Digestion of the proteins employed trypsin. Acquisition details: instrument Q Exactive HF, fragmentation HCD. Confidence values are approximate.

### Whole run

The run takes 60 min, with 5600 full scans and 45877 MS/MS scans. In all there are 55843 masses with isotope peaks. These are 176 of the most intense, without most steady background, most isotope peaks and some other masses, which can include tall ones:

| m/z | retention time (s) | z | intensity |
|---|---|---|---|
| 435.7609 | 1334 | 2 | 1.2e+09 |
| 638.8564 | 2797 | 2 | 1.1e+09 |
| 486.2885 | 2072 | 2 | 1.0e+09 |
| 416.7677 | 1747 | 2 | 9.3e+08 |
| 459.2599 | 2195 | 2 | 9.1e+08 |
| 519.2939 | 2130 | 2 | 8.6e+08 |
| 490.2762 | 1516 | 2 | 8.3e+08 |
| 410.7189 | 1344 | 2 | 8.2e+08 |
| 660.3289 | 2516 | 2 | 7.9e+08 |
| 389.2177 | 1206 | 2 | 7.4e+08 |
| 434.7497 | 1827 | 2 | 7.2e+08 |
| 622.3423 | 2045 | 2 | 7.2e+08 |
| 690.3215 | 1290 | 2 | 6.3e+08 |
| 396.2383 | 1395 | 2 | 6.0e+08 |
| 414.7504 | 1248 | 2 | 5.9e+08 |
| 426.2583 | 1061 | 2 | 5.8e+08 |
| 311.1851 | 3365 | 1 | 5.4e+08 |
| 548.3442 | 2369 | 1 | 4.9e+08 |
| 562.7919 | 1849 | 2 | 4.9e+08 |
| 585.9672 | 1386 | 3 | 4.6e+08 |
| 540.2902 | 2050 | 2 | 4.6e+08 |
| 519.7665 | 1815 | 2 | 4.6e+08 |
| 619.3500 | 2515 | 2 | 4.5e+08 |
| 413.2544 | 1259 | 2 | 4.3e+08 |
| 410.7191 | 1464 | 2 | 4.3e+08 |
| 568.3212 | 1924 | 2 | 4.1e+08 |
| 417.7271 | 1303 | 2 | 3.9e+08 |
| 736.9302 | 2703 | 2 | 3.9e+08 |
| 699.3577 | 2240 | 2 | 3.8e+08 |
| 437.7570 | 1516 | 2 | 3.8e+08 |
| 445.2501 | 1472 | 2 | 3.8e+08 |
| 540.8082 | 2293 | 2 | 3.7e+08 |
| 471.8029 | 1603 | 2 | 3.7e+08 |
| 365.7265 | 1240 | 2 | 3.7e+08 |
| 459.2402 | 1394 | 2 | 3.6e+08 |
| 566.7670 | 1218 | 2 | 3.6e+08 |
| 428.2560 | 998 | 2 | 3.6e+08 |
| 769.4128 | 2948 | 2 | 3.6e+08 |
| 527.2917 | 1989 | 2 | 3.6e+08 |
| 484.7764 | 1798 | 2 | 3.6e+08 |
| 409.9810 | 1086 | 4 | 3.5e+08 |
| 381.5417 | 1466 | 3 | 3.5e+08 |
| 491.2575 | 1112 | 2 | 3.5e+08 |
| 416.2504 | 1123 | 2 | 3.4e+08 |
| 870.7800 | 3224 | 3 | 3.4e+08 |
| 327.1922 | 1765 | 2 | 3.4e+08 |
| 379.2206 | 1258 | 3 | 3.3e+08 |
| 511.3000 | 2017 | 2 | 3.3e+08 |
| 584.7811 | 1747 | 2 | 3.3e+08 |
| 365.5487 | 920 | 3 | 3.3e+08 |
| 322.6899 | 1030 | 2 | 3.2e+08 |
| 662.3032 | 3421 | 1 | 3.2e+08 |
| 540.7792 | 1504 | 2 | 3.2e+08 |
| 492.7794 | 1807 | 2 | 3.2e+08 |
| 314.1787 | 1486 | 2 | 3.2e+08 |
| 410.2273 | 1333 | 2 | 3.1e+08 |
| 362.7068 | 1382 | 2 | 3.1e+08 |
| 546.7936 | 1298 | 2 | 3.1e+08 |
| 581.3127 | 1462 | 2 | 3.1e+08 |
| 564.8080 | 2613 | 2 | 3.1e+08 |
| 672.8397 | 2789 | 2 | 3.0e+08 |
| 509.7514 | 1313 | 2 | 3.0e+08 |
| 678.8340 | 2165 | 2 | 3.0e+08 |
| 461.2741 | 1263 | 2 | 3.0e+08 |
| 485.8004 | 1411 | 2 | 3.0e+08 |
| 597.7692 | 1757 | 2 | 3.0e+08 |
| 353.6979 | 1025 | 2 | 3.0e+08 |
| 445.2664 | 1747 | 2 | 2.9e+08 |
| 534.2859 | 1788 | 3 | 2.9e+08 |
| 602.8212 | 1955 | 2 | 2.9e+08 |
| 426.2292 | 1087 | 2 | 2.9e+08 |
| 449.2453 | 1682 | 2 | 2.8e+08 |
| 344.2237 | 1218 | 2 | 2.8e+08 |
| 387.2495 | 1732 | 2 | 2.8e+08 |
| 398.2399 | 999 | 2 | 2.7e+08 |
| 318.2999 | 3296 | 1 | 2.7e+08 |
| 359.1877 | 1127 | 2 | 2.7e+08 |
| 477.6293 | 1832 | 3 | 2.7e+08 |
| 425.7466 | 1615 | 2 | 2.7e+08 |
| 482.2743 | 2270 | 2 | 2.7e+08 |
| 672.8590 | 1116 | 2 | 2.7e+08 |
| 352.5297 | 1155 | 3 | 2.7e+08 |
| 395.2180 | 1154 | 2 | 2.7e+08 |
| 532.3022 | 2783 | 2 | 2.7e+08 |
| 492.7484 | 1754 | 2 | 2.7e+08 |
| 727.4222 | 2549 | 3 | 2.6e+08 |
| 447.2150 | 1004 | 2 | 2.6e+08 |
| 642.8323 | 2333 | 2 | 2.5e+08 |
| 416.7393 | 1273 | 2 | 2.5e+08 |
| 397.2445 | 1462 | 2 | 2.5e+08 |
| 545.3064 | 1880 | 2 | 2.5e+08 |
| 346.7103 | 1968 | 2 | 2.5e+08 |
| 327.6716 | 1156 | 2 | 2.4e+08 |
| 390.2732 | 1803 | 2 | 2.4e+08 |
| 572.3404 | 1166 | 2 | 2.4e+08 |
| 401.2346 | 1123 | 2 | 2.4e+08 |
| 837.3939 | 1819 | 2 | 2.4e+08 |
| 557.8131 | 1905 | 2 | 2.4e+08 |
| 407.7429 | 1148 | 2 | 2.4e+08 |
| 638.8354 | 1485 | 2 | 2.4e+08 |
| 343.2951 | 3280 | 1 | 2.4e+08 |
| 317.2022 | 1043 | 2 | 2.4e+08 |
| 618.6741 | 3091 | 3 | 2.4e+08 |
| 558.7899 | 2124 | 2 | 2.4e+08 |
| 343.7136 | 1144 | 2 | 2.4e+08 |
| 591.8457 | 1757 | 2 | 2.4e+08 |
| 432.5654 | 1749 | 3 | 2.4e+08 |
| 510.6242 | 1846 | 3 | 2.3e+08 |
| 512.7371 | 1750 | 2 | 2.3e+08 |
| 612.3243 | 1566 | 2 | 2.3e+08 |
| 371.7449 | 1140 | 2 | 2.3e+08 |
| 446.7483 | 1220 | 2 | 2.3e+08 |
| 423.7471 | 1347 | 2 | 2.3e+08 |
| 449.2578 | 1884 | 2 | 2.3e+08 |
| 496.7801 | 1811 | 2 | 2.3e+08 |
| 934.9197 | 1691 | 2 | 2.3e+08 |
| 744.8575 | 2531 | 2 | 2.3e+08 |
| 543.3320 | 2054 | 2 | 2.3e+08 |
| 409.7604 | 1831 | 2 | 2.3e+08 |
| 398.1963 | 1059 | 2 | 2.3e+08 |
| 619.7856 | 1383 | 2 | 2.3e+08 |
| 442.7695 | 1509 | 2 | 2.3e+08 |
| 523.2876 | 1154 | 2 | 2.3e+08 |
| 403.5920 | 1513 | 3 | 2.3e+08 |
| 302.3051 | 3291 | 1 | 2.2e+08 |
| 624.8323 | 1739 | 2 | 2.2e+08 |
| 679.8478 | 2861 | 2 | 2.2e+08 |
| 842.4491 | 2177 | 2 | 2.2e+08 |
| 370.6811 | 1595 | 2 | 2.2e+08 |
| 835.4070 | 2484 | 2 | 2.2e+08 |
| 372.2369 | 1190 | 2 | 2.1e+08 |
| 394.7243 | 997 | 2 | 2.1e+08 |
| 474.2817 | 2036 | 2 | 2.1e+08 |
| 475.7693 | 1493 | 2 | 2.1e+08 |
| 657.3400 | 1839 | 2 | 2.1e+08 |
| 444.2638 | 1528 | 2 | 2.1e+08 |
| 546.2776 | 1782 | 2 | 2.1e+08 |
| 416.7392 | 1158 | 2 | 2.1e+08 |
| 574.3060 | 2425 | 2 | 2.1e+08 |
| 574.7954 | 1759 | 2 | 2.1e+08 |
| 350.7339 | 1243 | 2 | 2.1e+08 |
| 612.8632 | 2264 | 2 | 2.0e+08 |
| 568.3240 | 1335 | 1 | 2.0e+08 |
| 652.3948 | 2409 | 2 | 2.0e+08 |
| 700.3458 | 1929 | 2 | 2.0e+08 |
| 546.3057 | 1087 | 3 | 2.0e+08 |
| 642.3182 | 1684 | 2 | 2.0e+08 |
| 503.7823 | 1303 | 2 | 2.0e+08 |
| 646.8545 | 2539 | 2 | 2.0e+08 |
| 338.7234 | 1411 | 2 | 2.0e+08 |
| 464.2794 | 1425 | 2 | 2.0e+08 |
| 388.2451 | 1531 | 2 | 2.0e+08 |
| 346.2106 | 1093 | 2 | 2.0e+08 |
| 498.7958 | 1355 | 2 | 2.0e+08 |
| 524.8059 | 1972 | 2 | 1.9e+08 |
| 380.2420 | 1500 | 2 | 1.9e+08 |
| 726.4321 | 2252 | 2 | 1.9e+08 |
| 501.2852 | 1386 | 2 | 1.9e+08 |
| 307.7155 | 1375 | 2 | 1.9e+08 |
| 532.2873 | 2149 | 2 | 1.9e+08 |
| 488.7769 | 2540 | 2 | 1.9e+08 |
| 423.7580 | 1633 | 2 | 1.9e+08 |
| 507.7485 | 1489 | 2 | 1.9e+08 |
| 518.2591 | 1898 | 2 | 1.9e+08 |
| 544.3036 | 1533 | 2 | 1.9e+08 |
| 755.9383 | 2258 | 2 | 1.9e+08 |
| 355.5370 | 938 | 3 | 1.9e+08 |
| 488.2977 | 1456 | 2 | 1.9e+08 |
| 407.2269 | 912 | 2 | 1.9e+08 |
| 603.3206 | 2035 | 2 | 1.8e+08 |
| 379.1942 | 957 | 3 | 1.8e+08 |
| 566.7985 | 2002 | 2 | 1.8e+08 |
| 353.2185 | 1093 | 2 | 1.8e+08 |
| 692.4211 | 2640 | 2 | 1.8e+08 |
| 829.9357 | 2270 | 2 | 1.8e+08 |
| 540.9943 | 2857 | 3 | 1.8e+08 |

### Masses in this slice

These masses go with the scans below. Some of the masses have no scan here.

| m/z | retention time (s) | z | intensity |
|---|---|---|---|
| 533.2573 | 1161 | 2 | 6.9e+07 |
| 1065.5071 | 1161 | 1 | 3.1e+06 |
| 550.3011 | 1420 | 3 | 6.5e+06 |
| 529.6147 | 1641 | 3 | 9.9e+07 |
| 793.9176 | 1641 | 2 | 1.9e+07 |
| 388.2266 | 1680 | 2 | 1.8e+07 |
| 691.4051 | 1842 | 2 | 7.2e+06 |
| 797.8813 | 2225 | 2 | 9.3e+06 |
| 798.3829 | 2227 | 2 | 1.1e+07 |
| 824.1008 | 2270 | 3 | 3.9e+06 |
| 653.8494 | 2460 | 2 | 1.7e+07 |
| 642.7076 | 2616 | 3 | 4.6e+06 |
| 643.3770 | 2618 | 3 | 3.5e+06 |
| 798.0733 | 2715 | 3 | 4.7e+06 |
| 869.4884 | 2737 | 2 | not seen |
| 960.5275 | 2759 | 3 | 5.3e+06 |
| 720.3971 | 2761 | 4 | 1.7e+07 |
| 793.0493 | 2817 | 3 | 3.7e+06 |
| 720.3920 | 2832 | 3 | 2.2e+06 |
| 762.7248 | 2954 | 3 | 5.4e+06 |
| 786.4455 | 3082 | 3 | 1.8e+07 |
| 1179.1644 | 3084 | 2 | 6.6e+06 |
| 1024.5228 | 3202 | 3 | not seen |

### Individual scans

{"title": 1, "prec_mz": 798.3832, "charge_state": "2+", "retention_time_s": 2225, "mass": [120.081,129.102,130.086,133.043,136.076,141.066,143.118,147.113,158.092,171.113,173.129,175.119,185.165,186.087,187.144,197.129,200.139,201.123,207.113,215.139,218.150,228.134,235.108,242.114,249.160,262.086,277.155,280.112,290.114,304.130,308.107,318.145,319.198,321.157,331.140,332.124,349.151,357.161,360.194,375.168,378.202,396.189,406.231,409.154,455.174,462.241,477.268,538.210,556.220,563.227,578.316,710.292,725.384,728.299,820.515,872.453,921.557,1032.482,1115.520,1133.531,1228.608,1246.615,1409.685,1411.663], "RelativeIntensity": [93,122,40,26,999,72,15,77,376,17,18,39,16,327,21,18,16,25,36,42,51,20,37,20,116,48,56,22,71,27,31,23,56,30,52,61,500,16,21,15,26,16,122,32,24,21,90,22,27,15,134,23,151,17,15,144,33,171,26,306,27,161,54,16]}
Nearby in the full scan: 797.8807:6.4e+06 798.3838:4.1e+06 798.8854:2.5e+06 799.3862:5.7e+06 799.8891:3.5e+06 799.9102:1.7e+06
Assignment: NAYLTC[Carbamidomethyl]FFTASTAK with an M+1 precursor (prob. 99%)
Fragment assignments: 147.113 [y1] | 218.150 [y2] | 319.198 [y3] | 406.231 [y4] | 477.268 [y5] | 578.316 [y6] | 725.384 [y7] | 872.453 [y8] | 1032.482 [y9] | 1133.531 [y10] | 1246.615 [y11] | 1409.685 [y12] | 186.087 [b2] | 349.151 [b3] | 462.241 [b4] | 129.102 [y1-18] | 130.086 [y1-17] | 200.139 [y2-18] | 201.123 [y2-17] | 1115.520 [y10-18] | 1228.608 [y11-18] | 331.140 [b3-18] | 332.124 [b3-17] | 158.092 [a2] | 321.157 [a3] | 187.144 [internal LT-28] | 197.129 [internal LT-18] | 207.113 [internal AY-28] | 215.139 [internal LT] | 235.108 [internal AY] | 249.160 [internal YL-28] | 262.086 [internal TC[Carbamidomethyl]] | 277.155 [internal YL] | 280.112 [internal C[Carbamidomethyl]F-28] | 308.107 [internal C[Carbamidomethyl]F] | 357.161 [internal LTC[Carbamidomethyl]-18] | 360.194 [internal YLT-18] | 375.168 [internal LTC[Carbamidomethyl]] | 378.202 [internal YLT] | 396.189 [internal FFT] | 409.154 [internal TC[Carbamidomethyl]F] | 455.174 [internal C[Carbamidomethyl]FF] | 556.220 [internal TC[Carbamidomethyl]FF] | 120.081 [imm F] | 133.043 [imm C(cam)] | 136.076 [imm Y]

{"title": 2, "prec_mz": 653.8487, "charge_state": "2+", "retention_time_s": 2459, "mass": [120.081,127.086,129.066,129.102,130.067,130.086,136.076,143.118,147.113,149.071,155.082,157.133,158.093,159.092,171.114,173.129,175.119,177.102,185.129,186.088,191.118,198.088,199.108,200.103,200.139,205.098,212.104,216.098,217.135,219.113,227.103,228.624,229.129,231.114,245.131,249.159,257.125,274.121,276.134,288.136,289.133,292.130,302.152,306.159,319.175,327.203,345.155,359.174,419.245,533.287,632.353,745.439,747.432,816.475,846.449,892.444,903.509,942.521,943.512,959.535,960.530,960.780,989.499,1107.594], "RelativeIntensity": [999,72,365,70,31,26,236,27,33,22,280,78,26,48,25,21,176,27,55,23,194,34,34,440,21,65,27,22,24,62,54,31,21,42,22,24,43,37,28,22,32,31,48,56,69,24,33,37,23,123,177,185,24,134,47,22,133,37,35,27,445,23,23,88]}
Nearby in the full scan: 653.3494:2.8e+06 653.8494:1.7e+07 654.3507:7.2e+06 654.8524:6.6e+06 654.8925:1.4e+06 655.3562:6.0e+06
Assignment: GAAFGSALVNLMR (prob. 99%)
Fragment assignments: 175.119 [y1] | 306.159 [y2] | 419.245 [y3] | 533.287 [y4] | 632.353 [y5] | 745.439 [y6] | 816.475 [y7] | 903.509 [y8] | 960.530 [y9] | 1107.594 [y10] | 129.066 [b2] | 200.103 [b3] | 158.093 [y1-17] | 289.133 [y2-17] | 942.521 [y9-18] | 943.512 [y9-17] | 157.133 [internal AL-28] | 177.102 [internal FG-28] | 185.129 [internal AL] | 191.118 [internal AF-28] | 198.088 [internal GSA-18] | 205.098 [internal FG] | 216.098 [internal GSA] | 217.135 [internal LM-28] | 219.113 [internal AF] | 245.131 [internal LM] | 274.121 [internal FGS-18] | 276.134 [internal AFG] | 292.130 [internal FGS] | 327.203 [internal LVN] | 359.174 [internal NLM] | 120.081 [imm F]

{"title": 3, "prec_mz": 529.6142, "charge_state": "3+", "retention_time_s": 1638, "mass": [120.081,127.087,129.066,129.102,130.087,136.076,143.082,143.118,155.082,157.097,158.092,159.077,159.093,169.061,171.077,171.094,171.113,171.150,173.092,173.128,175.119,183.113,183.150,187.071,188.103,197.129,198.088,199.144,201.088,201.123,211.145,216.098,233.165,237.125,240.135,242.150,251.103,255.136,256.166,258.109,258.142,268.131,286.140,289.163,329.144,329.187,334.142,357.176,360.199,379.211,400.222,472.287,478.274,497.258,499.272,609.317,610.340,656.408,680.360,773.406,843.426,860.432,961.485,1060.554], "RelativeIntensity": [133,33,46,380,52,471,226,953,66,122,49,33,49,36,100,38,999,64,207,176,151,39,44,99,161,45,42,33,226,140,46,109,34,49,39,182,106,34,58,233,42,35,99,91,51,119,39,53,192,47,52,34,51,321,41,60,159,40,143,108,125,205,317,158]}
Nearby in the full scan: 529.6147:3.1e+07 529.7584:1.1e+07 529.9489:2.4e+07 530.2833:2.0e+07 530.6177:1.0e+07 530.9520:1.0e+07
Assignment: VAAEGVVTSYIHAGGR (prob. 99%)
Fragment assignments: 175.119 [y1] | 289.163 [y3] | 360.199 [y4] | 497.258 [y5] | 610.340 [y6] | 773.406 [y7] | 860.432 [y8] | 961.485 [y9] | 1060.554 [y10] | 171.113 [b2] | 242.150 [b3] | 158.092 [y1-17] | 143.118 [a2] | 129.066 [internal AG] | 129.102 [internal GV-28] | 143.082 [internal AA] | 157.097 [internal GV] | 159.077 [internal EG-28] | 169.061 [internal EG-18] | 171.150 [internal VV-28] | 173.092 [internal AE-28] | 173.128 [internal VT-28] | 183.113 [internal VT-18] | 187.071 [internal EG] | 199.144 [internal VV] | 201.088 [internal AE] | 201.123 [internal VT] | 251.103 [internal SY] | 256.166 [internal GVV] | 258.109 [internal AEG] | 268.131 [internal EGV-18] | 286.140 [internal EGV] | 329.144 [internal AAEG] | 357.176 [internal AEGV] | 136.076 [imm Y]
Apparently also in the isolation window: NTYAMVGFR [z=2] - 216.098 [b2] | 379.211 [y3] | 478.274 [y4] | 609.317 [y5] | 680.360 [y6]

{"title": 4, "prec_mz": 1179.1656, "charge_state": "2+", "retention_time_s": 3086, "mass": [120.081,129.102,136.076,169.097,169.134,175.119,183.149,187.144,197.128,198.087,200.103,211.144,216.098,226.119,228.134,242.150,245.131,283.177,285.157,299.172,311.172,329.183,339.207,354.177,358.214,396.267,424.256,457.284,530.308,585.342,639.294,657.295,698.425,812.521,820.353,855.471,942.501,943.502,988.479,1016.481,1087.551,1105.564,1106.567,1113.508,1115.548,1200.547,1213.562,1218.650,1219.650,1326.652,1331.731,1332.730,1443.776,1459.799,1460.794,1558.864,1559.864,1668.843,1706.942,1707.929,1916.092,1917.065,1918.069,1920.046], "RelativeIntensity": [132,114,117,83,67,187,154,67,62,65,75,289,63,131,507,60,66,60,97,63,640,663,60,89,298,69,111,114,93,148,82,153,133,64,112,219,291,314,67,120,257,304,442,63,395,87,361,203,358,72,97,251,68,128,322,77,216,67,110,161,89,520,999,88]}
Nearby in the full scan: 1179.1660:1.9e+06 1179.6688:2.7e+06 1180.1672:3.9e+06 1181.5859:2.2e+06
Assignment: LNTIPLFVQLLYSPVENIQR (prob. 99%)
Fragment assignments: 175.119 [y1] | 530.308 [y4] | 855.471 [y7] | 942.501 [y8] | 1105.564 [y9] | 1218.650 [y10] | 1331.731 [y11] | 1459.799 [y12] | 1558.864 [y13] | 228.134 [b2] | 329.183 [b3] | 1087.551 [y9-18] | 311.172 [b3-18] | 424.256 [b4-18] | 358.214 [internal PLF] | 457.284 [internal PLFV] | 585.342 [internal PLFVQ] | 698.425 [internal PLFVQL] | 120.081 [imm F] | 136.076 [imm Y] | 943.502 [y8 iso1]

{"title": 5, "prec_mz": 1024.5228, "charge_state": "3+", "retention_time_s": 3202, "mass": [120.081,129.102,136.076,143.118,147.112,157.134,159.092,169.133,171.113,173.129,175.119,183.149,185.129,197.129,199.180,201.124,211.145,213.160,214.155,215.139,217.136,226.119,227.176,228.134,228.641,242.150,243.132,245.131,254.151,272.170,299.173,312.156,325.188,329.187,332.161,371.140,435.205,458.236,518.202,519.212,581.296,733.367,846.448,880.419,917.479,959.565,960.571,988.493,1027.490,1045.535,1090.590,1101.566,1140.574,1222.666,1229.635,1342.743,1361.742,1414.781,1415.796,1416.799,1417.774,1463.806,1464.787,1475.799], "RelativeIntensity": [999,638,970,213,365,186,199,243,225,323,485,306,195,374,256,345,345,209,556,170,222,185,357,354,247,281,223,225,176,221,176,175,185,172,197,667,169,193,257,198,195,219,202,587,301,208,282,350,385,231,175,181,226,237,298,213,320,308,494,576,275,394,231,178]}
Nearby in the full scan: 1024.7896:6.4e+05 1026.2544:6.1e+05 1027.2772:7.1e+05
Assignment: QISSFMSEISDEFKVVVVQAINALC[Carbamidomethyl]QK with an M+1 precursor (prob. 75%) / Q[Deamidated]ISSFMSEISDEFKVVVVQAINALC[Carbamidomethyl]QK (prob. 15%)
The extra dalton could be deamidation or an isotope peak.
Fragment assignments, taking the likeliest candidate: 147.112 [y1] | 435.205 [y3] | 733.367 [y6] | 846.448 [y7] | 917.479 [y8] | 1045.535 [y9] | 1342.743 [y12] | 242.150 [b2] | 329.187 [b3] | 129.102 [y1-18] | 312.156 [b3-17] | 214.155 [a2] | 120.081 [imm F]

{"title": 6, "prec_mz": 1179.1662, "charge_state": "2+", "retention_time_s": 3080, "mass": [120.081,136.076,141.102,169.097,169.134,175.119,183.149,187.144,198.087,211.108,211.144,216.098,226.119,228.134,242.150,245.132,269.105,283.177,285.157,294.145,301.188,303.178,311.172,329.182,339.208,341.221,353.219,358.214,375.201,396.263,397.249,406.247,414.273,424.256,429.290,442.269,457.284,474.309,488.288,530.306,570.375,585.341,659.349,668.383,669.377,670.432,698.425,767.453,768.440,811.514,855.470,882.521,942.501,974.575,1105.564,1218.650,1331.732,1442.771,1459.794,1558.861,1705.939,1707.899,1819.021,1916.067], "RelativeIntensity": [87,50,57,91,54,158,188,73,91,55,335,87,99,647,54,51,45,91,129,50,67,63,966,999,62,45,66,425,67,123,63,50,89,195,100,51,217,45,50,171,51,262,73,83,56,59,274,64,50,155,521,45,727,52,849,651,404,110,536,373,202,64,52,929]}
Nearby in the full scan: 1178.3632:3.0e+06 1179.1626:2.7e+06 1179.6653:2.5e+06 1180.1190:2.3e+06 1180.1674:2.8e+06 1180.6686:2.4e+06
Same precursor as scan 4 and at about the same time. The peaks in common include that scan's y4, y7, y8, y9, y10, y11, y12 and y13.
Assignment: LNTIPLFVQLLYSPVENIQR (prob. 99%)
Fragment assignments: 175.119 [y1] | 303.178 [y2] | 530.306 [y4] | 659.349 [y5] | 855.470 [y7] | 942.501 [y8] | 1105.564 [y9] | 1218.650 [y10] | 1331.732 [y11] | 1459.794 [y12] | 1558.861 [y13] | 1705.939 [y14] | 1819.021 [y15] | 1916.067 [y16] | 228.134 [b2] | 329.182 [b3] | 442.269 [b4] | 1442.771 [y12-17] | 211.108 [b2-17] | 311.172 [b3-18] | 424.256 [b4-18] | 301.188 [a3] | 414.273 [a4] | 183.149 [internal IP-28] | 198.087 [internal NT-18] | 211.144 [internal IP] | 216.098 [internal NT] | 242.150 [internal QL] | 341.221 [internal VQL] | 358.214 [internal PLF] | 375.201 [internal FVQ] | 457.284 [internal PLFV] | 488.288 [internal LFVQ] | 585.341 [internal PLFVQ] | 698.425 [internal PLFVQL] | 120.081 [imm F] | 136.076 [imm Y]

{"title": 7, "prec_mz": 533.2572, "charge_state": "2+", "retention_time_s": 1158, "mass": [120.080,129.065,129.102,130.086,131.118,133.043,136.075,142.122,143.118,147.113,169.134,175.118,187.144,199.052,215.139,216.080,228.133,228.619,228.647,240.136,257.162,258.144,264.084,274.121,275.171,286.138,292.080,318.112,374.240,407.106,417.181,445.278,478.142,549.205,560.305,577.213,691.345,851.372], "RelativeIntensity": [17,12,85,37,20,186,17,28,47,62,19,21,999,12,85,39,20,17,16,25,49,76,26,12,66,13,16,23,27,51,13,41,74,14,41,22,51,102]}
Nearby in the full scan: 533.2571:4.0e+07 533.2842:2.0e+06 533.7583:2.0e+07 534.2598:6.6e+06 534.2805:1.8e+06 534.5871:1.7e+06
Assignment: TLC[Carbamidomethyl]MDAVQK (prob. 99%)
Fragment assignments: 147.113 [y1] | 275.171 [y2] | 374.240 [y3] | 445.278 [y4] | 560.305 [y5] | 691.345 [y6] | 851.372 [y7] | 215.139 [b2] | 129.102 [y1-18] | 130.086 [y1-17] | 257.162 [y2-18] | 258.144 [y2-17] | 187.144 [a2] | 228.133 [internal VQ] | 264.084 [internal C[Carbamidomethyl]M-28] | 274.121 [internal LC[Carbamidomethyl]] | 286.138 [internal DAV] | 292.080 [internal C[Carbamidomethyl]M] | 318.112 [internal MDA] | 407.106 [internal C[Carbamidomethyl]MD] | 417.181 [internal MDAV] | 478.142 [internal C[Carbamidomethyl]MDA] | 133.043 [imm C(cam)]

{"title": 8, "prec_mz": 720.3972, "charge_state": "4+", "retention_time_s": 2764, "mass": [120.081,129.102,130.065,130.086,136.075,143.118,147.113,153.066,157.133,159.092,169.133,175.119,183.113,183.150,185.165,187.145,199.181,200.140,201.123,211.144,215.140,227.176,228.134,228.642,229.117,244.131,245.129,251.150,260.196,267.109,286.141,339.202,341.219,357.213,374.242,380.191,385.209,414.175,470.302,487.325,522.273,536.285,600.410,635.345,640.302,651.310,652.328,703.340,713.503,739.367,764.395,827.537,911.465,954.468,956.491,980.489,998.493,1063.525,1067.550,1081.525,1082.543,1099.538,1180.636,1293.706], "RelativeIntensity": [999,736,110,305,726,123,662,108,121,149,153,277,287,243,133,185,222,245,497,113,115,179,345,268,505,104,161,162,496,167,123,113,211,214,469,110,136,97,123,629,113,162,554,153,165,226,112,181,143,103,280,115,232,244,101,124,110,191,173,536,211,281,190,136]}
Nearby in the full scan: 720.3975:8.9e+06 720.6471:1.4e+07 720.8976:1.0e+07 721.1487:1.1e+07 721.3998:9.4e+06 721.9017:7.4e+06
Assignment: IDGVLHEFSTIPGVRDDVTNIILNLK (prob. 99%)
Fragment assignments: 147.113 [y1] | 260.196 [y2] | 374.242 [y3] | 487.325 [y4] | 600.410 [y5] | 713.503 [y6] | 827.537 [y7] | 229.117 [b2] | 286.141 [b3] | 385.209 [b4] | 635.345 [b6] | 764.395 [b7] | 911.465 [b8] | 998.493 [b9] | 1099.538 [b10] | 129.102 [y1-18] | 130.086 [y1-17] | 357.213 [y3-17] | 470.302 [y4-17] | 980.489 [b9-18] | 1081.525 [b10-18] | 201.123 [a2] | 183.150 [internal IP-28] | 187.145 [internal TI-28] | 199.181 [internal II-28] | 200.140 [internal NI-28] | 211.144 [internal IP] | 215.140 [internal TI] | 227.176 [internal II] | 228.134 [internal NI] | 251.150 [internal LH] | 267.109 [internal HE] | 341.219 [internal NII] | 380.191 [internal LHE] | 414.175 [internal HEF] | 640.302 [internal PGVRDD] | 120.081 [imm F]

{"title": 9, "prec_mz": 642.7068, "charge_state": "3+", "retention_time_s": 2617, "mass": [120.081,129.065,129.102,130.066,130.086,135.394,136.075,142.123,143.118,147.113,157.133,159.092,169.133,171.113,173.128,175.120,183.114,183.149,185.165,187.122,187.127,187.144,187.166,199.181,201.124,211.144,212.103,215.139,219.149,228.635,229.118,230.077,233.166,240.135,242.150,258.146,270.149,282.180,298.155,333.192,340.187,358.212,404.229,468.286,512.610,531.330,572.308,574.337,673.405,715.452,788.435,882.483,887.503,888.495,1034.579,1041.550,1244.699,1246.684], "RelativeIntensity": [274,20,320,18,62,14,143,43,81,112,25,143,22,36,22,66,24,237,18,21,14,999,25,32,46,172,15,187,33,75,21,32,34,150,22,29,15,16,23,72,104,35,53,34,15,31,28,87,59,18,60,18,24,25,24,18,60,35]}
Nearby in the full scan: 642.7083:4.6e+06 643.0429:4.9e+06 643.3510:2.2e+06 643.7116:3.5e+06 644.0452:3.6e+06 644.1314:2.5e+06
Assignment: TLPLEKPIFVDVGLAWK (prob. 99%)
Fragment assignments: 147.113 [y1] | 333.192 [y2] | 404.229 [y3] | 574.337 [y5] | 673.405 [y6] | 788.435 [y7] | 887.503 [y8] | 1034.579 [y9] | 1244.699 [y11] | 215.139 [b2] | 129.102 [y1-18] | 130.086 [y1-17] | 187.144 [a2] | 143.118 [internal GL-28] | 171.113 [internal GL] | 183.149 [internal LP-28] | 211.144 [internal LP] | 240.135 [internal EK-18] | 242.150 [internal GLA] | 258.146 [internal EK] | 340.187 [internal PLE] | 358.212 [internal PIF] | 572.308 [internal PIFVD] | 120.081 [imm F] | 159.092 [imm W]

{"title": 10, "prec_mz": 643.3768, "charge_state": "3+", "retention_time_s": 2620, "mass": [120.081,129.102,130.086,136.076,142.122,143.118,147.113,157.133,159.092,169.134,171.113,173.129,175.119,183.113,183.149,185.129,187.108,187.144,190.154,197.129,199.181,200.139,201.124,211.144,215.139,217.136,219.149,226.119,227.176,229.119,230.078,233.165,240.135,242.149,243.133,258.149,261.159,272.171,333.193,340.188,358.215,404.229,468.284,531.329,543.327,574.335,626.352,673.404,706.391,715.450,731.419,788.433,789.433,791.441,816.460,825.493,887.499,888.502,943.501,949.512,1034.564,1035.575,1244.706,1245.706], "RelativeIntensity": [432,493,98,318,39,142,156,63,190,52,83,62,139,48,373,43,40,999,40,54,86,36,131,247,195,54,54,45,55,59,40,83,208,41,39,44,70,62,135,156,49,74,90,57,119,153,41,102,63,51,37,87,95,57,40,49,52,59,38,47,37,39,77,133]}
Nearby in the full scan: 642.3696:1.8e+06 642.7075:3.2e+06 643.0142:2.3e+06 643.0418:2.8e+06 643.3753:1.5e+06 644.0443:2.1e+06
Assignment: TLPLEKPIFVDVGLAWK with an M+2 precursor (prob. 99%)
Fragment assignments: 147.113 [y1] | 333.193 [y2] | 404.229 [y3] | 574.335 [y5] | 673.404 [y6] | 788.433 [y7] | 887.499 [y8] | 1034.564 [y9] | 1244.706 [y11] | 215.139 [b2] | 129.102 [y1-18] | 130.086 [y1-17] | 197.129 [b2-18] | 187.144 [a2] | 242.149 [internal GLA] | 340.188 [internal PLE] | 358.215 [internal PIF] | 468.284 [internal PLEK] | 120.081 [imm F] | 159.092 [imm W] | 789.433 [y7 iso1] | 888.502 [y8 iso1] | 1035.575 [y9 iso1] | 1245.706 [y11 iso1]

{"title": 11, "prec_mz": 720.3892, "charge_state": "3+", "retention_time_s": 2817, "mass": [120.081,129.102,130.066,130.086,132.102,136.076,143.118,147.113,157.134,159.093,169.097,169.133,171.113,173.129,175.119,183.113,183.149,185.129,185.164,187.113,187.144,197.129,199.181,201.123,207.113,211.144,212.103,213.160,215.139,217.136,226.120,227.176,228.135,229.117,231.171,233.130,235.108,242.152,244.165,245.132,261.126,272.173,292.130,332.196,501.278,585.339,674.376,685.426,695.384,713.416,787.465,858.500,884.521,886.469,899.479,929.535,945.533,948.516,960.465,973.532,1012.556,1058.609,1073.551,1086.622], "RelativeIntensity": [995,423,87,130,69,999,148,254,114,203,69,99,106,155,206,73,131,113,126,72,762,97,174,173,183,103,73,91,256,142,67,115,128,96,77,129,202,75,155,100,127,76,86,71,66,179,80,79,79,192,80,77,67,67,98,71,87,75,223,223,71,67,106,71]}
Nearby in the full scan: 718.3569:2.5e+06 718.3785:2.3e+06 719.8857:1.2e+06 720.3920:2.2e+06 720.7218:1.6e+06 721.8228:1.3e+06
Assignment: QVLTMLSQN[Deamidated]GALTNLIASGAR (prob. 20%) / FLPGYVGGVQEGAVTPAGVVNK (prob. 20%)
Fragment assignments, taking the likeliest candidate: 175.119 [y1] | 1086.622 [y11] | 228.135 [b2] | 1073.551 [b10]

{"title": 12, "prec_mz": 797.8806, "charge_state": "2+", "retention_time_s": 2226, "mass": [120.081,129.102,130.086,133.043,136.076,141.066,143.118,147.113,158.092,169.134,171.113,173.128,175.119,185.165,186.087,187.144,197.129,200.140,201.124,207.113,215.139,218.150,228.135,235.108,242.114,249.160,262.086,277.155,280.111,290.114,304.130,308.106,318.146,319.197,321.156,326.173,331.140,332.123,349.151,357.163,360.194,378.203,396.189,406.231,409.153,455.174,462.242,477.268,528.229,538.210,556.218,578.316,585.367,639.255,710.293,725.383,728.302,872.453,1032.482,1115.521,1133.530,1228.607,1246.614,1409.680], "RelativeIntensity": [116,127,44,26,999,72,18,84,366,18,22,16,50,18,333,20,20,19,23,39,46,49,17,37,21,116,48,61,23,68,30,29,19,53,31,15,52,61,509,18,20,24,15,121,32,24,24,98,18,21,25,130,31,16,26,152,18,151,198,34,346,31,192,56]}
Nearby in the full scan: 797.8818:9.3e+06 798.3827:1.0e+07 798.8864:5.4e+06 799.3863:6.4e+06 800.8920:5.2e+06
Assignment: NAYLTC[Carbamidomethyl]FFTASTAK (prob. 99%)
Fragment assignments: 147.113 [y1] | 218.150 [y2] | 319.197 [y3] | 406.231 [y4] | 477.268 [y5] | 578.316 [y6] | 725.383 [y7] | 872.453 [y8] | 1032.482 [y9] | 1133.530 [y10] | 1246.614 [y11] | 1409.680 [y12] | 186.087 [b2] | 349.151 [b3] | 129.102 [y1-18] | 130.086 [y1-17] | 200.140 [y2-18] | 201.124 [y2-17] | 1115.521 [y10-18] | 1228.607 [y11-18] | 331.140 [b3-18] | 332.123 [b3-17] | 158.092 [a2] | 321.156 [a3] | 187.144 [internal LT-28] | 197.129 [internal LT-18] | 207.113 [internal AY-28] | 215.139 [internal LT] | 235.108 [internal AY] | 249.160 [internal YL-28] | 262.086 [internal TC[Carbamidomethyl]] | 277.155 [internal YL] | 280.111 [internal C[Carbamidomethyl]F-28] | 308.106 [internal C[Carbamidomethyl]F] | 360.194 [internal YLT-18] | 378.203 [internal YLT] | 396.189 [internal FFT] | 409.153 [internal TC[Carbamidomethyl]F] | 455.174 [internal C[Carbamidomethyl]FF] | 120.081 [imm F] | 133.043 [imm C(cam)] | 136.076 [imm Y]

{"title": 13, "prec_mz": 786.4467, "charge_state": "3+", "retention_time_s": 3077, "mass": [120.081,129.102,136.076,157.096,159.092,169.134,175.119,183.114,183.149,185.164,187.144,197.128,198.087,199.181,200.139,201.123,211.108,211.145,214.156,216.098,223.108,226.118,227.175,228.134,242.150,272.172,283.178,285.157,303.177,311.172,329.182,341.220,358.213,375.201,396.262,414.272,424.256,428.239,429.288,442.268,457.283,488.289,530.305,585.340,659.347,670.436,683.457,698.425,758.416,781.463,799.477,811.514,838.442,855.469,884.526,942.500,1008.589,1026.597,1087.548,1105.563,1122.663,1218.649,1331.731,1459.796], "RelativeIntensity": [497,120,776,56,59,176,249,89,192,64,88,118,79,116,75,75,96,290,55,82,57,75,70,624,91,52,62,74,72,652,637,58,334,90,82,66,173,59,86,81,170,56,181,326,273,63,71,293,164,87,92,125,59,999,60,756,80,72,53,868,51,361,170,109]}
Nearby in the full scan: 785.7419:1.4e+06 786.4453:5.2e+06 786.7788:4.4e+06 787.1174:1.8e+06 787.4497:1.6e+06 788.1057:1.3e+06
Same neutral mass as scan 6, in a different charge state and at about the same time. Shared peaks include scan 6's y4, y5, y7, y8, y9, y10, y11 and y12.
Assignment: LNTIPLFVQLLYSPVENIQR (prob. 99%)
Fragment assignments: 175.119 [y1] | 303.177 [y2] | 530.305 [y4] | 659.347 [y5] | 758.416 [y6] | 855.469 [y7] | 428.239 [y7^2+] | 942.500 [y8] | 1105.563 [y9] | 1218.649 [y10] | 1331.731 [y11] | 1459.796 [y12] | 228.134 [b2] | 329.182 [b3] | 442.268 [b4] | 799.477 [b7] | 1026.597 [b9] | 838.442 [y7-17] | 1087.548 [y9-18] | 211.108 [b2-17] | 311.172 [b3-18] | 424.256 [b4-18] | 781.463 [b7-18] | 1008.589 [b9-18] | 1122.663 [b10-17] | 200.139 [a2] | 414.272 [a4] | 169.134 [internal PV-28] | 183.149 [internal IP-28] | 197.128 [internal PV] | 198.087 [internal NT-18] | 199.181 [internal LL-28] | 211.145 [internal IP] | 214.156 [internal QL-28] | 216.098 [internal NT] | 227.175 [internal LL] | 242.150 [internal QL] | 341.220 [internal VQL] | 358.213 [internal PLF] | 375.201 [internal FVQ] | 457.283 [internal PLFV] | 488.289 [internal LFVQ] | 585.340 [internal PLFVQ] | 698.425 [internal PLFVQL] | 120.081 [imm F] | 136.076 [imm Y]

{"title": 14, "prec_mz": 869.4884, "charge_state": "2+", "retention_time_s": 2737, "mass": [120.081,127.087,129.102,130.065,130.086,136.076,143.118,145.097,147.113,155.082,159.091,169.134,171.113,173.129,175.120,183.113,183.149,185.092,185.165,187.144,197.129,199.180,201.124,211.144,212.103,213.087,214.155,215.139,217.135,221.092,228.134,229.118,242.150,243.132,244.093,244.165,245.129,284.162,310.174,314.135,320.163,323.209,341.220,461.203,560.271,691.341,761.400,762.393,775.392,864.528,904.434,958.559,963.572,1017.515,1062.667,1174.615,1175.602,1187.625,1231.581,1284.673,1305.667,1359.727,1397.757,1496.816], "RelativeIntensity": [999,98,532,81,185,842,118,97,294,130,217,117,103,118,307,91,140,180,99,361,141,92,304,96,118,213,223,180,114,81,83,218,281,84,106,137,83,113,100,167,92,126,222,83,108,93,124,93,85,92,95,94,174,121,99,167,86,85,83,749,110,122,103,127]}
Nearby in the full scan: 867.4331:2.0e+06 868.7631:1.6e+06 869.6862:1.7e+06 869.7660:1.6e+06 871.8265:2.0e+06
Assignment: QIVLPGILEQVVNC[Carbamidomethyl]R (prob. 98%)
Fragment assignments: 175.120 [y1] | 775.392 [y6] | 904.434 [y7] | 1017.515 [y8] | 1187.625 [y10] | 1284.673 [y11] | 1397.757 [y12] | 1496.816 [y13] | 242.150 [b2] | 341.220 [b3] | 323.209 [b3-18] | 214.155 [a2]

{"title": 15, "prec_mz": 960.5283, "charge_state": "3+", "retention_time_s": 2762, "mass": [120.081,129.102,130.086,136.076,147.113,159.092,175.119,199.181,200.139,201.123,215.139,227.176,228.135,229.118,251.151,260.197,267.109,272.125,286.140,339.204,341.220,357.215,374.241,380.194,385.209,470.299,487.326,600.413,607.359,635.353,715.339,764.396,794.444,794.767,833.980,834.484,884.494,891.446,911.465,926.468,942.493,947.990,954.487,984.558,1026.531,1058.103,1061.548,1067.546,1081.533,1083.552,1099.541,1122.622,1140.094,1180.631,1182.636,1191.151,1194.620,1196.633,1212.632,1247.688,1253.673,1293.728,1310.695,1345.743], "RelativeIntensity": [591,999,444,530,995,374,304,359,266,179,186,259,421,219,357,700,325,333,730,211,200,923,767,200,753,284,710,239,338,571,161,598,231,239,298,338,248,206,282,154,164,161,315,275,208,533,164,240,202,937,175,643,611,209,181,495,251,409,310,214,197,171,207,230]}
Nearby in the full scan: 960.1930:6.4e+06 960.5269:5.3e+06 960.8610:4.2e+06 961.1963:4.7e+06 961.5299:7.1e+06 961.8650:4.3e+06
Assignment: IDGVLHEFSTIPGVRDDVTNIILNLK with an M+1 precursor (prob. 99%)
Fragment assignments: 147.113 [y1] | 260.197 [y2] | 374.241 [y3] | 487.326 [y4] | 600.413 [y5] | 833.980 [y15^2+] | 984.558 [y18^2+] | 1058.103 [y19^2+] | 1122.622 [y20^2+] | 1191.151 [y21^2+] | 1247.688 [y22^2+] | 229.118 [b2] | 286.140 [b3] | 385.209 [b4] | 635.353 [b6] | 764.396 [b7] | 911.465 [b8] | 1099.541 [b10] | 1212.632 [b11] | 926.468 [b17^2+] | 1026.531 [b19^2+] | 1083.552 [b20^2+] | 1140.094 [b21^2+] | 1196.633 [b22^2+] | 129.102 [y1-18] | 130.086 [y1-17] | 357.215 [y3-17] | 470.299 [y4-17] | 1182.636 [y21-17^2+] | 1081.533 [b10-18] | 1194.620 [b11-18] | 201.123 [a2] | 607.359 [a6] | 199.181 [internal II-28] | 200.139 [internal NI-28] | 215.139 [internal TI] | 227.176 [internal II] | 228.135 [internal NI] | 251.151 [internal LH] | 267.109 [internal HE] | 272.125 [internal DGV] | 341.220 [internal NII] | 380.194 [internal LHE] | 120.081 [imm F] | 834.484 [y15^2+ iso1]

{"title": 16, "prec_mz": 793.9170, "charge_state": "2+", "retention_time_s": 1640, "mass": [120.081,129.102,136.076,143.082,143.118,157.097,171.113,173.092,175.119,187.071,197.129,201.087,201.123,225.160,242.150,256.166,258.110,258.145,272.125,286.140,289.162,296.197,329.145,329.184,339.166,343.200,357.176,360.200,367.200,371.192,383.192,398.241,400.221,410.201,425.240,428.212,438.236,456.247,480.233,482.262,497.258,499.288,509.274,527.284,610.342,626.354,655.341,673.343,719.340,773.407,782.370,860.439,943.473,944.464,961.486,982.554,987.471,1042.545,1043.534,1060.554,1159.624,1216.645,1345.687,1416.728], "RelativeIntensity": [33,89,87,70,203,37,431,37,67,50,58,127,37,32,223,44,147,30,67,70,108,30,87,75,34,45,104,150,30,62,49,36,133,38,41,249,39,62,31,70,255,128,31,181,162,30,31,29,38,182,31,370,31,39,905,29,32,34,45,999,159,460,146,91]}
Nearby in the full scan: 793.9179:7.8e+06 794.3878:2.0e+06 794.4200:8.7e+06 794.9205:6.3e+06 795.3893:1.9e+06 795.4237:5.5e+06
The same neutral mass as scan 3, in a different charge state and at about the same time. Shared peaks include that scan's y3, y4, y5, y6, y7, y8, y9 and y10.
Assignment: VAAEGVVTSYIHAGGR (prob. 99%)
Fragment assignments: 175.119 [y1] | 289.162 [y3] | 360.200 [y4] | 497.258 [y5] | 610.342 [y6] | 773.407 [y7] | 860.439 [y8] | 961.486 [y9] | 1060.554 [y10] | 1159.624 [y11] | 1216.645 [y12] | 1345.687 [y13] | 673.343 [y13^2+] | 1416.728 [y14] | 171.113 [b2] | 242.150 [b3] | 371.192 [b4] | 428.212 [b5] | 527.284 [b6] | 626.354 [b7] | 480.233 [y5-17] | 943.473 [y9-18] | 944.464 [y9-17] | 1042.545 [y10-18] | 1043.534 [y10-17] | 410.201 [b5-18] | 509.274 [b6-18] | 143.118 [a2] | 343.200 [a4] | 400.221 [a5] | 499.288 [a6] | 129.102 [internal GV-28] | 143.082 [internal AA] | 157.097 [internal GV] | 173.092 [internal AE-28] | 187.071 [internal EG] | 201.087 [internal AE] | 201.123 [internal VT] | 256.166 [internal GVV] | 258.110 [internal AEG] | 272.125 [internal AAE] | 286.140 [internal EGV] | 329.145 [internal AAEG] | 357.176 [internal AEGV] | 136.076 [imm Y]

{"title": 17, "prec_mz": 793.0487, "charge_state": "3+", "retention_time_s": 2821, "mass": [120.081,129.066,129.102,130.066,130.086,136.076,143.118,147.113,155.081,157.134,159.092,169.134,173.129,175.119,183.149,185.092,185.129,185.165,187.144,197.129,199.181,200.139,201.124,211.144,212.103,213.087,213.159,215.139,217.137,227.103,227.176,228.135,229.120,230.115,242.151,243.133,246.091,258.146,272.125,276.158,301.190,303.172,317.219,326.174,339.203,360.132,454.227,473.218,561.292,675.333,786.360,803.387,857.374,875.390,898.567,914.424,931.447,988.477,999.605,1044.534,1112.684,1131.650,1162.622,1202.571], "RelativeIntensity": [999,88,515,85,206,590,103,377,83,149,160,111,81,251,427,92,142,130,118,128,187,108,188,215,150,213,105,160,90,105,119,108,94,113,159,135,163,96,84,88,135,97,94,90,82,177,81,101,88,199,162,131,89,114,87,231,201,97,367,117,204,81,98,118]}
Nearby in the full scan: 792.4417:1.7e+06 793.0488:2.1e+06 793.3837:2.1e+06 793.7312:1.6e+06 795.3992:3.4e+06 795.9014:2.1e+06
Assignment: AGTTWTQEIVDMIQQNGDIEK (prob. 99%)
Fragment assignments: 147.113 [y1] | 276.158 [y2] | 561.292 [y5] | 675.333 [y6] | 803.387 [y7] | 931.447 [y8] | 1044.534 [y9] | 129.066 [b2] | 230.115 [b3] | 875.390 [b8] | 988.477 [b9] | 1202.571 [b11] | 129.102 [y1-18] | 130.086 [y1-17] | 258.146 [y2-18] | 130.066 [y2-17^2+] | 786.360 [y7-17] | 914.424 [y8-17] | 212.103 [b3-18] | 857.374 [b8-18] | 159.092 [imm W]

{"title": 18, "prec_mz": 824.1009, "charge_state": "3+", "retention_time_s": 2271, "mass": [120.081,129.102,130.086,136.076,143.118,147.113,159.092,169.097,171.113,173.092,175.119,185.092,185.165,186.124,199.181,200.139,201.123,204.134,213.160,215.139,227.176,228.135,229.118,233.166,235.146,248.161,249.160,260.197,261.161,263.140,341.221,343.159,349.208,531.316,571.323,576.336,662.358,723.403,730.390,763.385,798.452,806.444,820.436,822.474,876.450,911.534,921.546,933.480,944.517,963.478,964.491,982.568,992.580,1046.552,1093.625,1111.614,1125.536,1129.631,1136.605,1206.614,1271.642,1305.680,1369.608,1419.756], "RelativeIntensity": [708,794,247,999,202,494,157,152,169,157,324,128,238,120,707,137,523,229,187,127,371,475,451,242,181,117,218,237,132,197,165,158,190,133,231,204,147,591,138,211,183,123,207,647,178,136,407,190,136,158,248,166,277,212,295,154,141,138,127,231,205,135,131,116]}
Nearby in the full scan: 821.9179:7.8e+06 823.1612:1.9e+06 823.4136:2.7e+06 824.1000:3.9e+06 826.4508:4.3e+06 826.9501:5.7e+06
Assignment: VENYKELGLNSETAVVFNLTTK with an M+1 precursor (prob. 98%)
Fragment assignments: 147.113 [y1] | 248.161 [y2] | 349.208 [y3] | 576.336 [y5] | 723.403 [y6] | 822.474 [y7] | 921.546 [y8] | 992.580 [y9] | 1093.625 [y10] | 229.118 [b2] | 343.159 [b3] | 876.450 [b7] | 1046.552 [b9] | 129.102 [y1-18] | 130.086 [y1-17] | 201.123 [a2] | 143.118 [internal LG-28] | 171.113 [internal LG] | 173.092 [internal TA] | 200.139 [internal LN-28] | 215.139 [internal LT] | 228.135 [internal LN] | 120.081 [imm F] | 136.076 [imm Y]

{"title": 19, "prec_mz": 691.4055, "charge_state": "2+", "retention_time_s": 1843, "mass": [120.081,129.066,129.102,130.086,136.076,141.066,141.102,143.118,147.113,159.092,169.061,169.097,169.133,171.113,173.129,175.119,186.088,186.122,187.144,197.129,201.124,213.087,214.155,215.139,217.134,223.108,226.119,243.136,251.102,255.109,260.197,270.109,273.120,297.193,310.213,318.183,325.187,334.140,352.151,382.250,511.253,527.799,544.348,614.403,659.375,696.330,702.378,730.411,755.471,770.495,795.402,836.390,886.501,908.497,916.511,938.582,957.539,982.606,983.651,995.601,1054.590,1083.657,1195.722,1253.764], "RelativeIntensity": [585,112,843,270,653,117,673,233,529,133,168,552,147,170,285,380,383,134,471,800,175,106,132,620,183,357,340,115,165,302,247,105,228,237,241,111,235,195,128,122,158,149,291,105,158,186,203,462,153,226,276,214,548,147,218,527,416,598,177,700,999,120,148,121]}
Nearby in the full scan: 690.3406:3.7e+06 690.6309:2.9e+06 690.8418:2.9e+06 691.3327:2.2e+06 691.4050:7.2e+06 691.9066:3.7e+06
Assignment: ITIPAGVADGQVIK (prob. 99%)
Fragment assignments: 147.113 [y1] | 260.197 [y2] | 544.348 [y5] | 659.375 [y6] | 730.411 [y7] | 886.501 [y9] | 957.539 [y10] | 1054.590 [y11] | 527.799 [y11^2+] | 215.139 [b2] | 129.102 [y1-18] | 130.086 [y1-17] | 197.129 [b2-18] | 310.213 [b3-18] | 187.144 [a2] | 226.119 [internal PAG] | 325.187 [internal PAGV] | 511.253 [internal PAGVAD]

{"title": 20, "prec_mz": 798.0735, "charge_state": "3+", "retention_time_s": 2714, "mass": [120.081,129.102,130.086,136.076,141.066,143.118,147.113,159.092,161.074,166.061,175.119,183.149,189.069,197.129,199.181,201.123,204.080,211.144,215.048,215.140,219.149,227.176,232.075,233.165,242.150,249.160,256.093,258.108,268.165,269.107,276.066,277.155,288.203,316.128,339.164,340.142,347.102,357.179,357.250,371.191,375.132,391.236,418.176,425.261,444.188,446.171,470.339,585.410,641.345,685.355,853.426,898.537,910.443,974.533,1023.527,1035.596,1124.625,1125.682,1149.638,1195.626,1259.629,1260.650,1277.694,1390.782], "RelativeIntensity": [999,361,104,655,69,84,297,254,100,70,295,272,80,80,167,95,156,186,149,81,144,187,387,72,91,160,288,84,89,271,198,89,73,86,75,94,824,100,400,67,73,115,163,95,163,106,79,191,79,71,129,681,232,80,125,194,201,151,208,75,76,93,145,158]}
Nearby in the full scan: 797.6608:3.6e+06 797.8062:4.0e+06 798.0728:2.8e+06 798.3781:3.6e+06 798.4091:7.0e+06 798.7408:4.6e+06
Assignment: AC[Carbamidomethyl]DVWEQILQNHPTDLLALR (prob. 99%)
Fragment assignments: 175.119 [y1] | 288.203 [y2] | 585.410 [y5] | 898.537 [y8] | 1035.596 [y9] | 1149.638 [y10] | 1277.694 [y11] | 1390.782 [y12] | 232.075 [b2] | 347.102 [b3] | 446.171 [b4] | 204.080 [a2] | 418.176 [a4] | 371.191 [internal EQI] | 375.132 [internal C[Carbamidomethyl]DV] | 444.188 [internal WEQ] | 159.092 [imm W]

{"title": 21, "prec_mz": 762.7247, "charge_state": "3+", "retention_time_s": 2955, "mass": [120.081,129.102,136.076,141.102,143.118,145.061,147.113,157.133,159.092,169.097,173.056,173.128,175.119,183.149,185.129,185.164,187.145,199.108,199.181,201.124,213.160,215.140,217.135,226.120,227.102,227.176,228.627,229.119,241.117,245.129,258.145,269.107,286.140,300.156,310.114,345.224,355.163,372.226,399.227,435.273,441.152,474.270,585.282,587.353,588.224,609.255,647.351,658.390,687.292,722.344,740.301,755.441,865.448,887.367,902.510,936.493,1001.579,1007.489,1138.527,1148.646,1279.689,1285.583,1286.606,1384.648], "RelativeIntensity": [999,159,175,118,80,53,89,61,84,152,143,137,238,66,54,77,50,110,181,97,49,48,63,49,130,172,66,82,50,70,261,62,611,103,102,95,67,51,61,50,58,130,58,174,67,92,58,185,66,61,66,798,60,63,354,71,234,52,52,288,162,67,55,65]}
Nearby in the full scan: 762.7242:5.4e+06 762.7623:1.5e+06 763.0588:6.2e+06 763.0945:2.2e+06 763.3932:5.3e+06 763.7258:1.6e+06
Assignment: DGLLDAIGDHMFVFPAIEVAR (prob. 99%)
Fragment assignments: 175.119 [y1] | 345.224 [y3] | 474.270 [y4] | 587.353 [y5] | 658.390 [y6] | 755.441 [y7] | 902.510 [y8] | 1001.579 [y9] | 1148.646 [y10] | 1279.689 [y11] | 173.056 [b2] | 286.140 [b3] | 399.227 [b4] | 585.282 [b6] | 1007.489 [b10] | 1138.527 [b11] | 1285.583 [b12] | 1384.648 [b13] | 145.061 [a2] | 258.145 [a3] | 141.102 [internal PA-28] | 157.133 [internal AI-28] | 169.097 [internal PA] | 185.129 [internal AI] | 199.181 [internal LL-28] | 201.124 [internal LD-28] | 217.135 [internal FP-28] | 227.176 [internal LL] | 229.119 [internal LD] | 245.129 [internal FP] | 269.107 [internal HM] | 300.156 [internal LDA] | 310.114 [internal GDH] | 441.152 [internal GDHM] | 120.081 [imm F]

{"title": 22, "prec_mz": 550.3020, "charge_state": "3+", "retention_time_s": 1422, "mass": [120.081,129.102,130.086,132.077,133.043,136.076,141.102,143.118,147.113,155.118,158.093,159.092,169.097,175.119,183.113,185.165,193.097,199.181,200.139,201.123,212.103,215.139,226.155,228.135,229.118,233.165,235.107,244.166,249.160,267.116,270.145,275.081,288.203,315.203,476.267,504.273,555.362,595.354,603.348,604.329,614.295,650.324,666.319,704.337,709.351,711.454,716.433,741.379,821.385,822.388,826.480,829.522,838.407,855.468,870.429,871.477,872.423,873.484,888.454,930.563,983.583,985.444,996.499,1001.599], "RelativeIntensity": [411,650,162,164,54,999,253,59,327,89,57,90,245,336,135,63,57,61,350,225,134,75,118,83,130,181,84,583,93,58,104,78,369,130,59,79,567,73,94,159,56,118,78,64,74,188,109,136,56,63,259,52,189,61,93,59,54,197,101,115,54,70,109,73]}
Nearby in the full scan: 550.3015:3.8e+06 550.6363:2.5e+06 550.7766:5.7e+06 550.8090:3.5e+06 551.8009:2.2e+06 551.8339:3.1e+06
Assignment: KAEEAHLDLVEVAPK (prob. 90%)
Fragment assignments: 147.113 [y1] | 244.166 [y2] | 315.203 [y3] | 983.583 [y9] | 200.139 [b2] | 666.319 [b6] | 129.102 [y1-18] | 130.086 [y1-17] | 226.155 [y2-18] | 183.113 [b2-17]

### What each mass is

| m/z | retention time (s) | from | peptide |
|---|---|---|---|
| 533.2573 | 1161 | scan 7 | TLC[Carbamidomethyl]MDAVQK |
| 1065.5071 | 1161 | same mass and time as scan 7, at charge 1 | TLC[Carbamidomethyl]MDAVQK |
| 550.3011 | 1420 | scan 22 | KAEEAHLDLVEVAPK |
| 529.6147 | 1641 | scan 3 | VAAEGVVTSYIHAGGR |
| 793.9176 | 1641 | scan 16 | VAAEGVVTSYIHAGGR |
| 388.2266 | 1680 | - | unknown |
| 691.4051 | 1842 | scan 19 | ITIPAGVADGQVIK |
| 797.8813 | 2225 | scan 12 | NAYLTC[Carbamidomethyl]FFTASTAK |
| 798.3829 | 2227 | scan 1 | NAYLTC[Carbamidomethyl]FFTASTAK with an M+1 precursor |
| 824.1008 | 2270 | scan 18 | VENYKELGLNSETAVVFNLTTK with an M+1 precursor |
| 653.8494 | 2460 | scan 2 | GAAFGSALVNLMR |
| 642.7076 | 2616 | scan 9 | TLPLEKPIFVDVGLAWK |
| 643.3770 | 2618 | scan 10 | TLPLEKPIFVDVGLAWK with an M+2 precursor |
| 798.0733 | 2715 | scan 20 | AC[Carbamidomethyl]DVWEQILQNHPTDLLALR |
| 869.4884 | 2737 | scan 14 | QIVLPGILEQVVNC[Carbamidomethyl]R |
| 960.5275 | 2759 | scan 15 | IDGVLHEFSTIPGVRDDVTNIILNLK with an M+1 precursor |
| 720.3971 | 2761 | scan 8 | IDGVLHEFSTIPGVRDDVTNIILNLK |
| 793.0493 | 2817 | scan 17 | AGTTWTQEIVDMIQQNGDIEK |
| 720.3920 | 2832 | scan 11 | QVLTMLSQN[Deamidated]GALTNLIASGAR (only a guess) |
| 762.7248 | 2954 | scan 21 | DGLLDAIGDHMFVFPAIEVAR |
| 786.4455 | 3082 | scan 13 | LNTIPLFVQLLYSPVENIQR |
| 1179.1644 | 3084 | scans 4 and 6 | LNTIPLFVQLLYSPVENIQR |
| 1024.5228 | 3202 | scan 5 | QISSFMSEISDEFKVVVVQAINALC[Carbamidomethyl]QK with an M+1 precursor (uncertain) |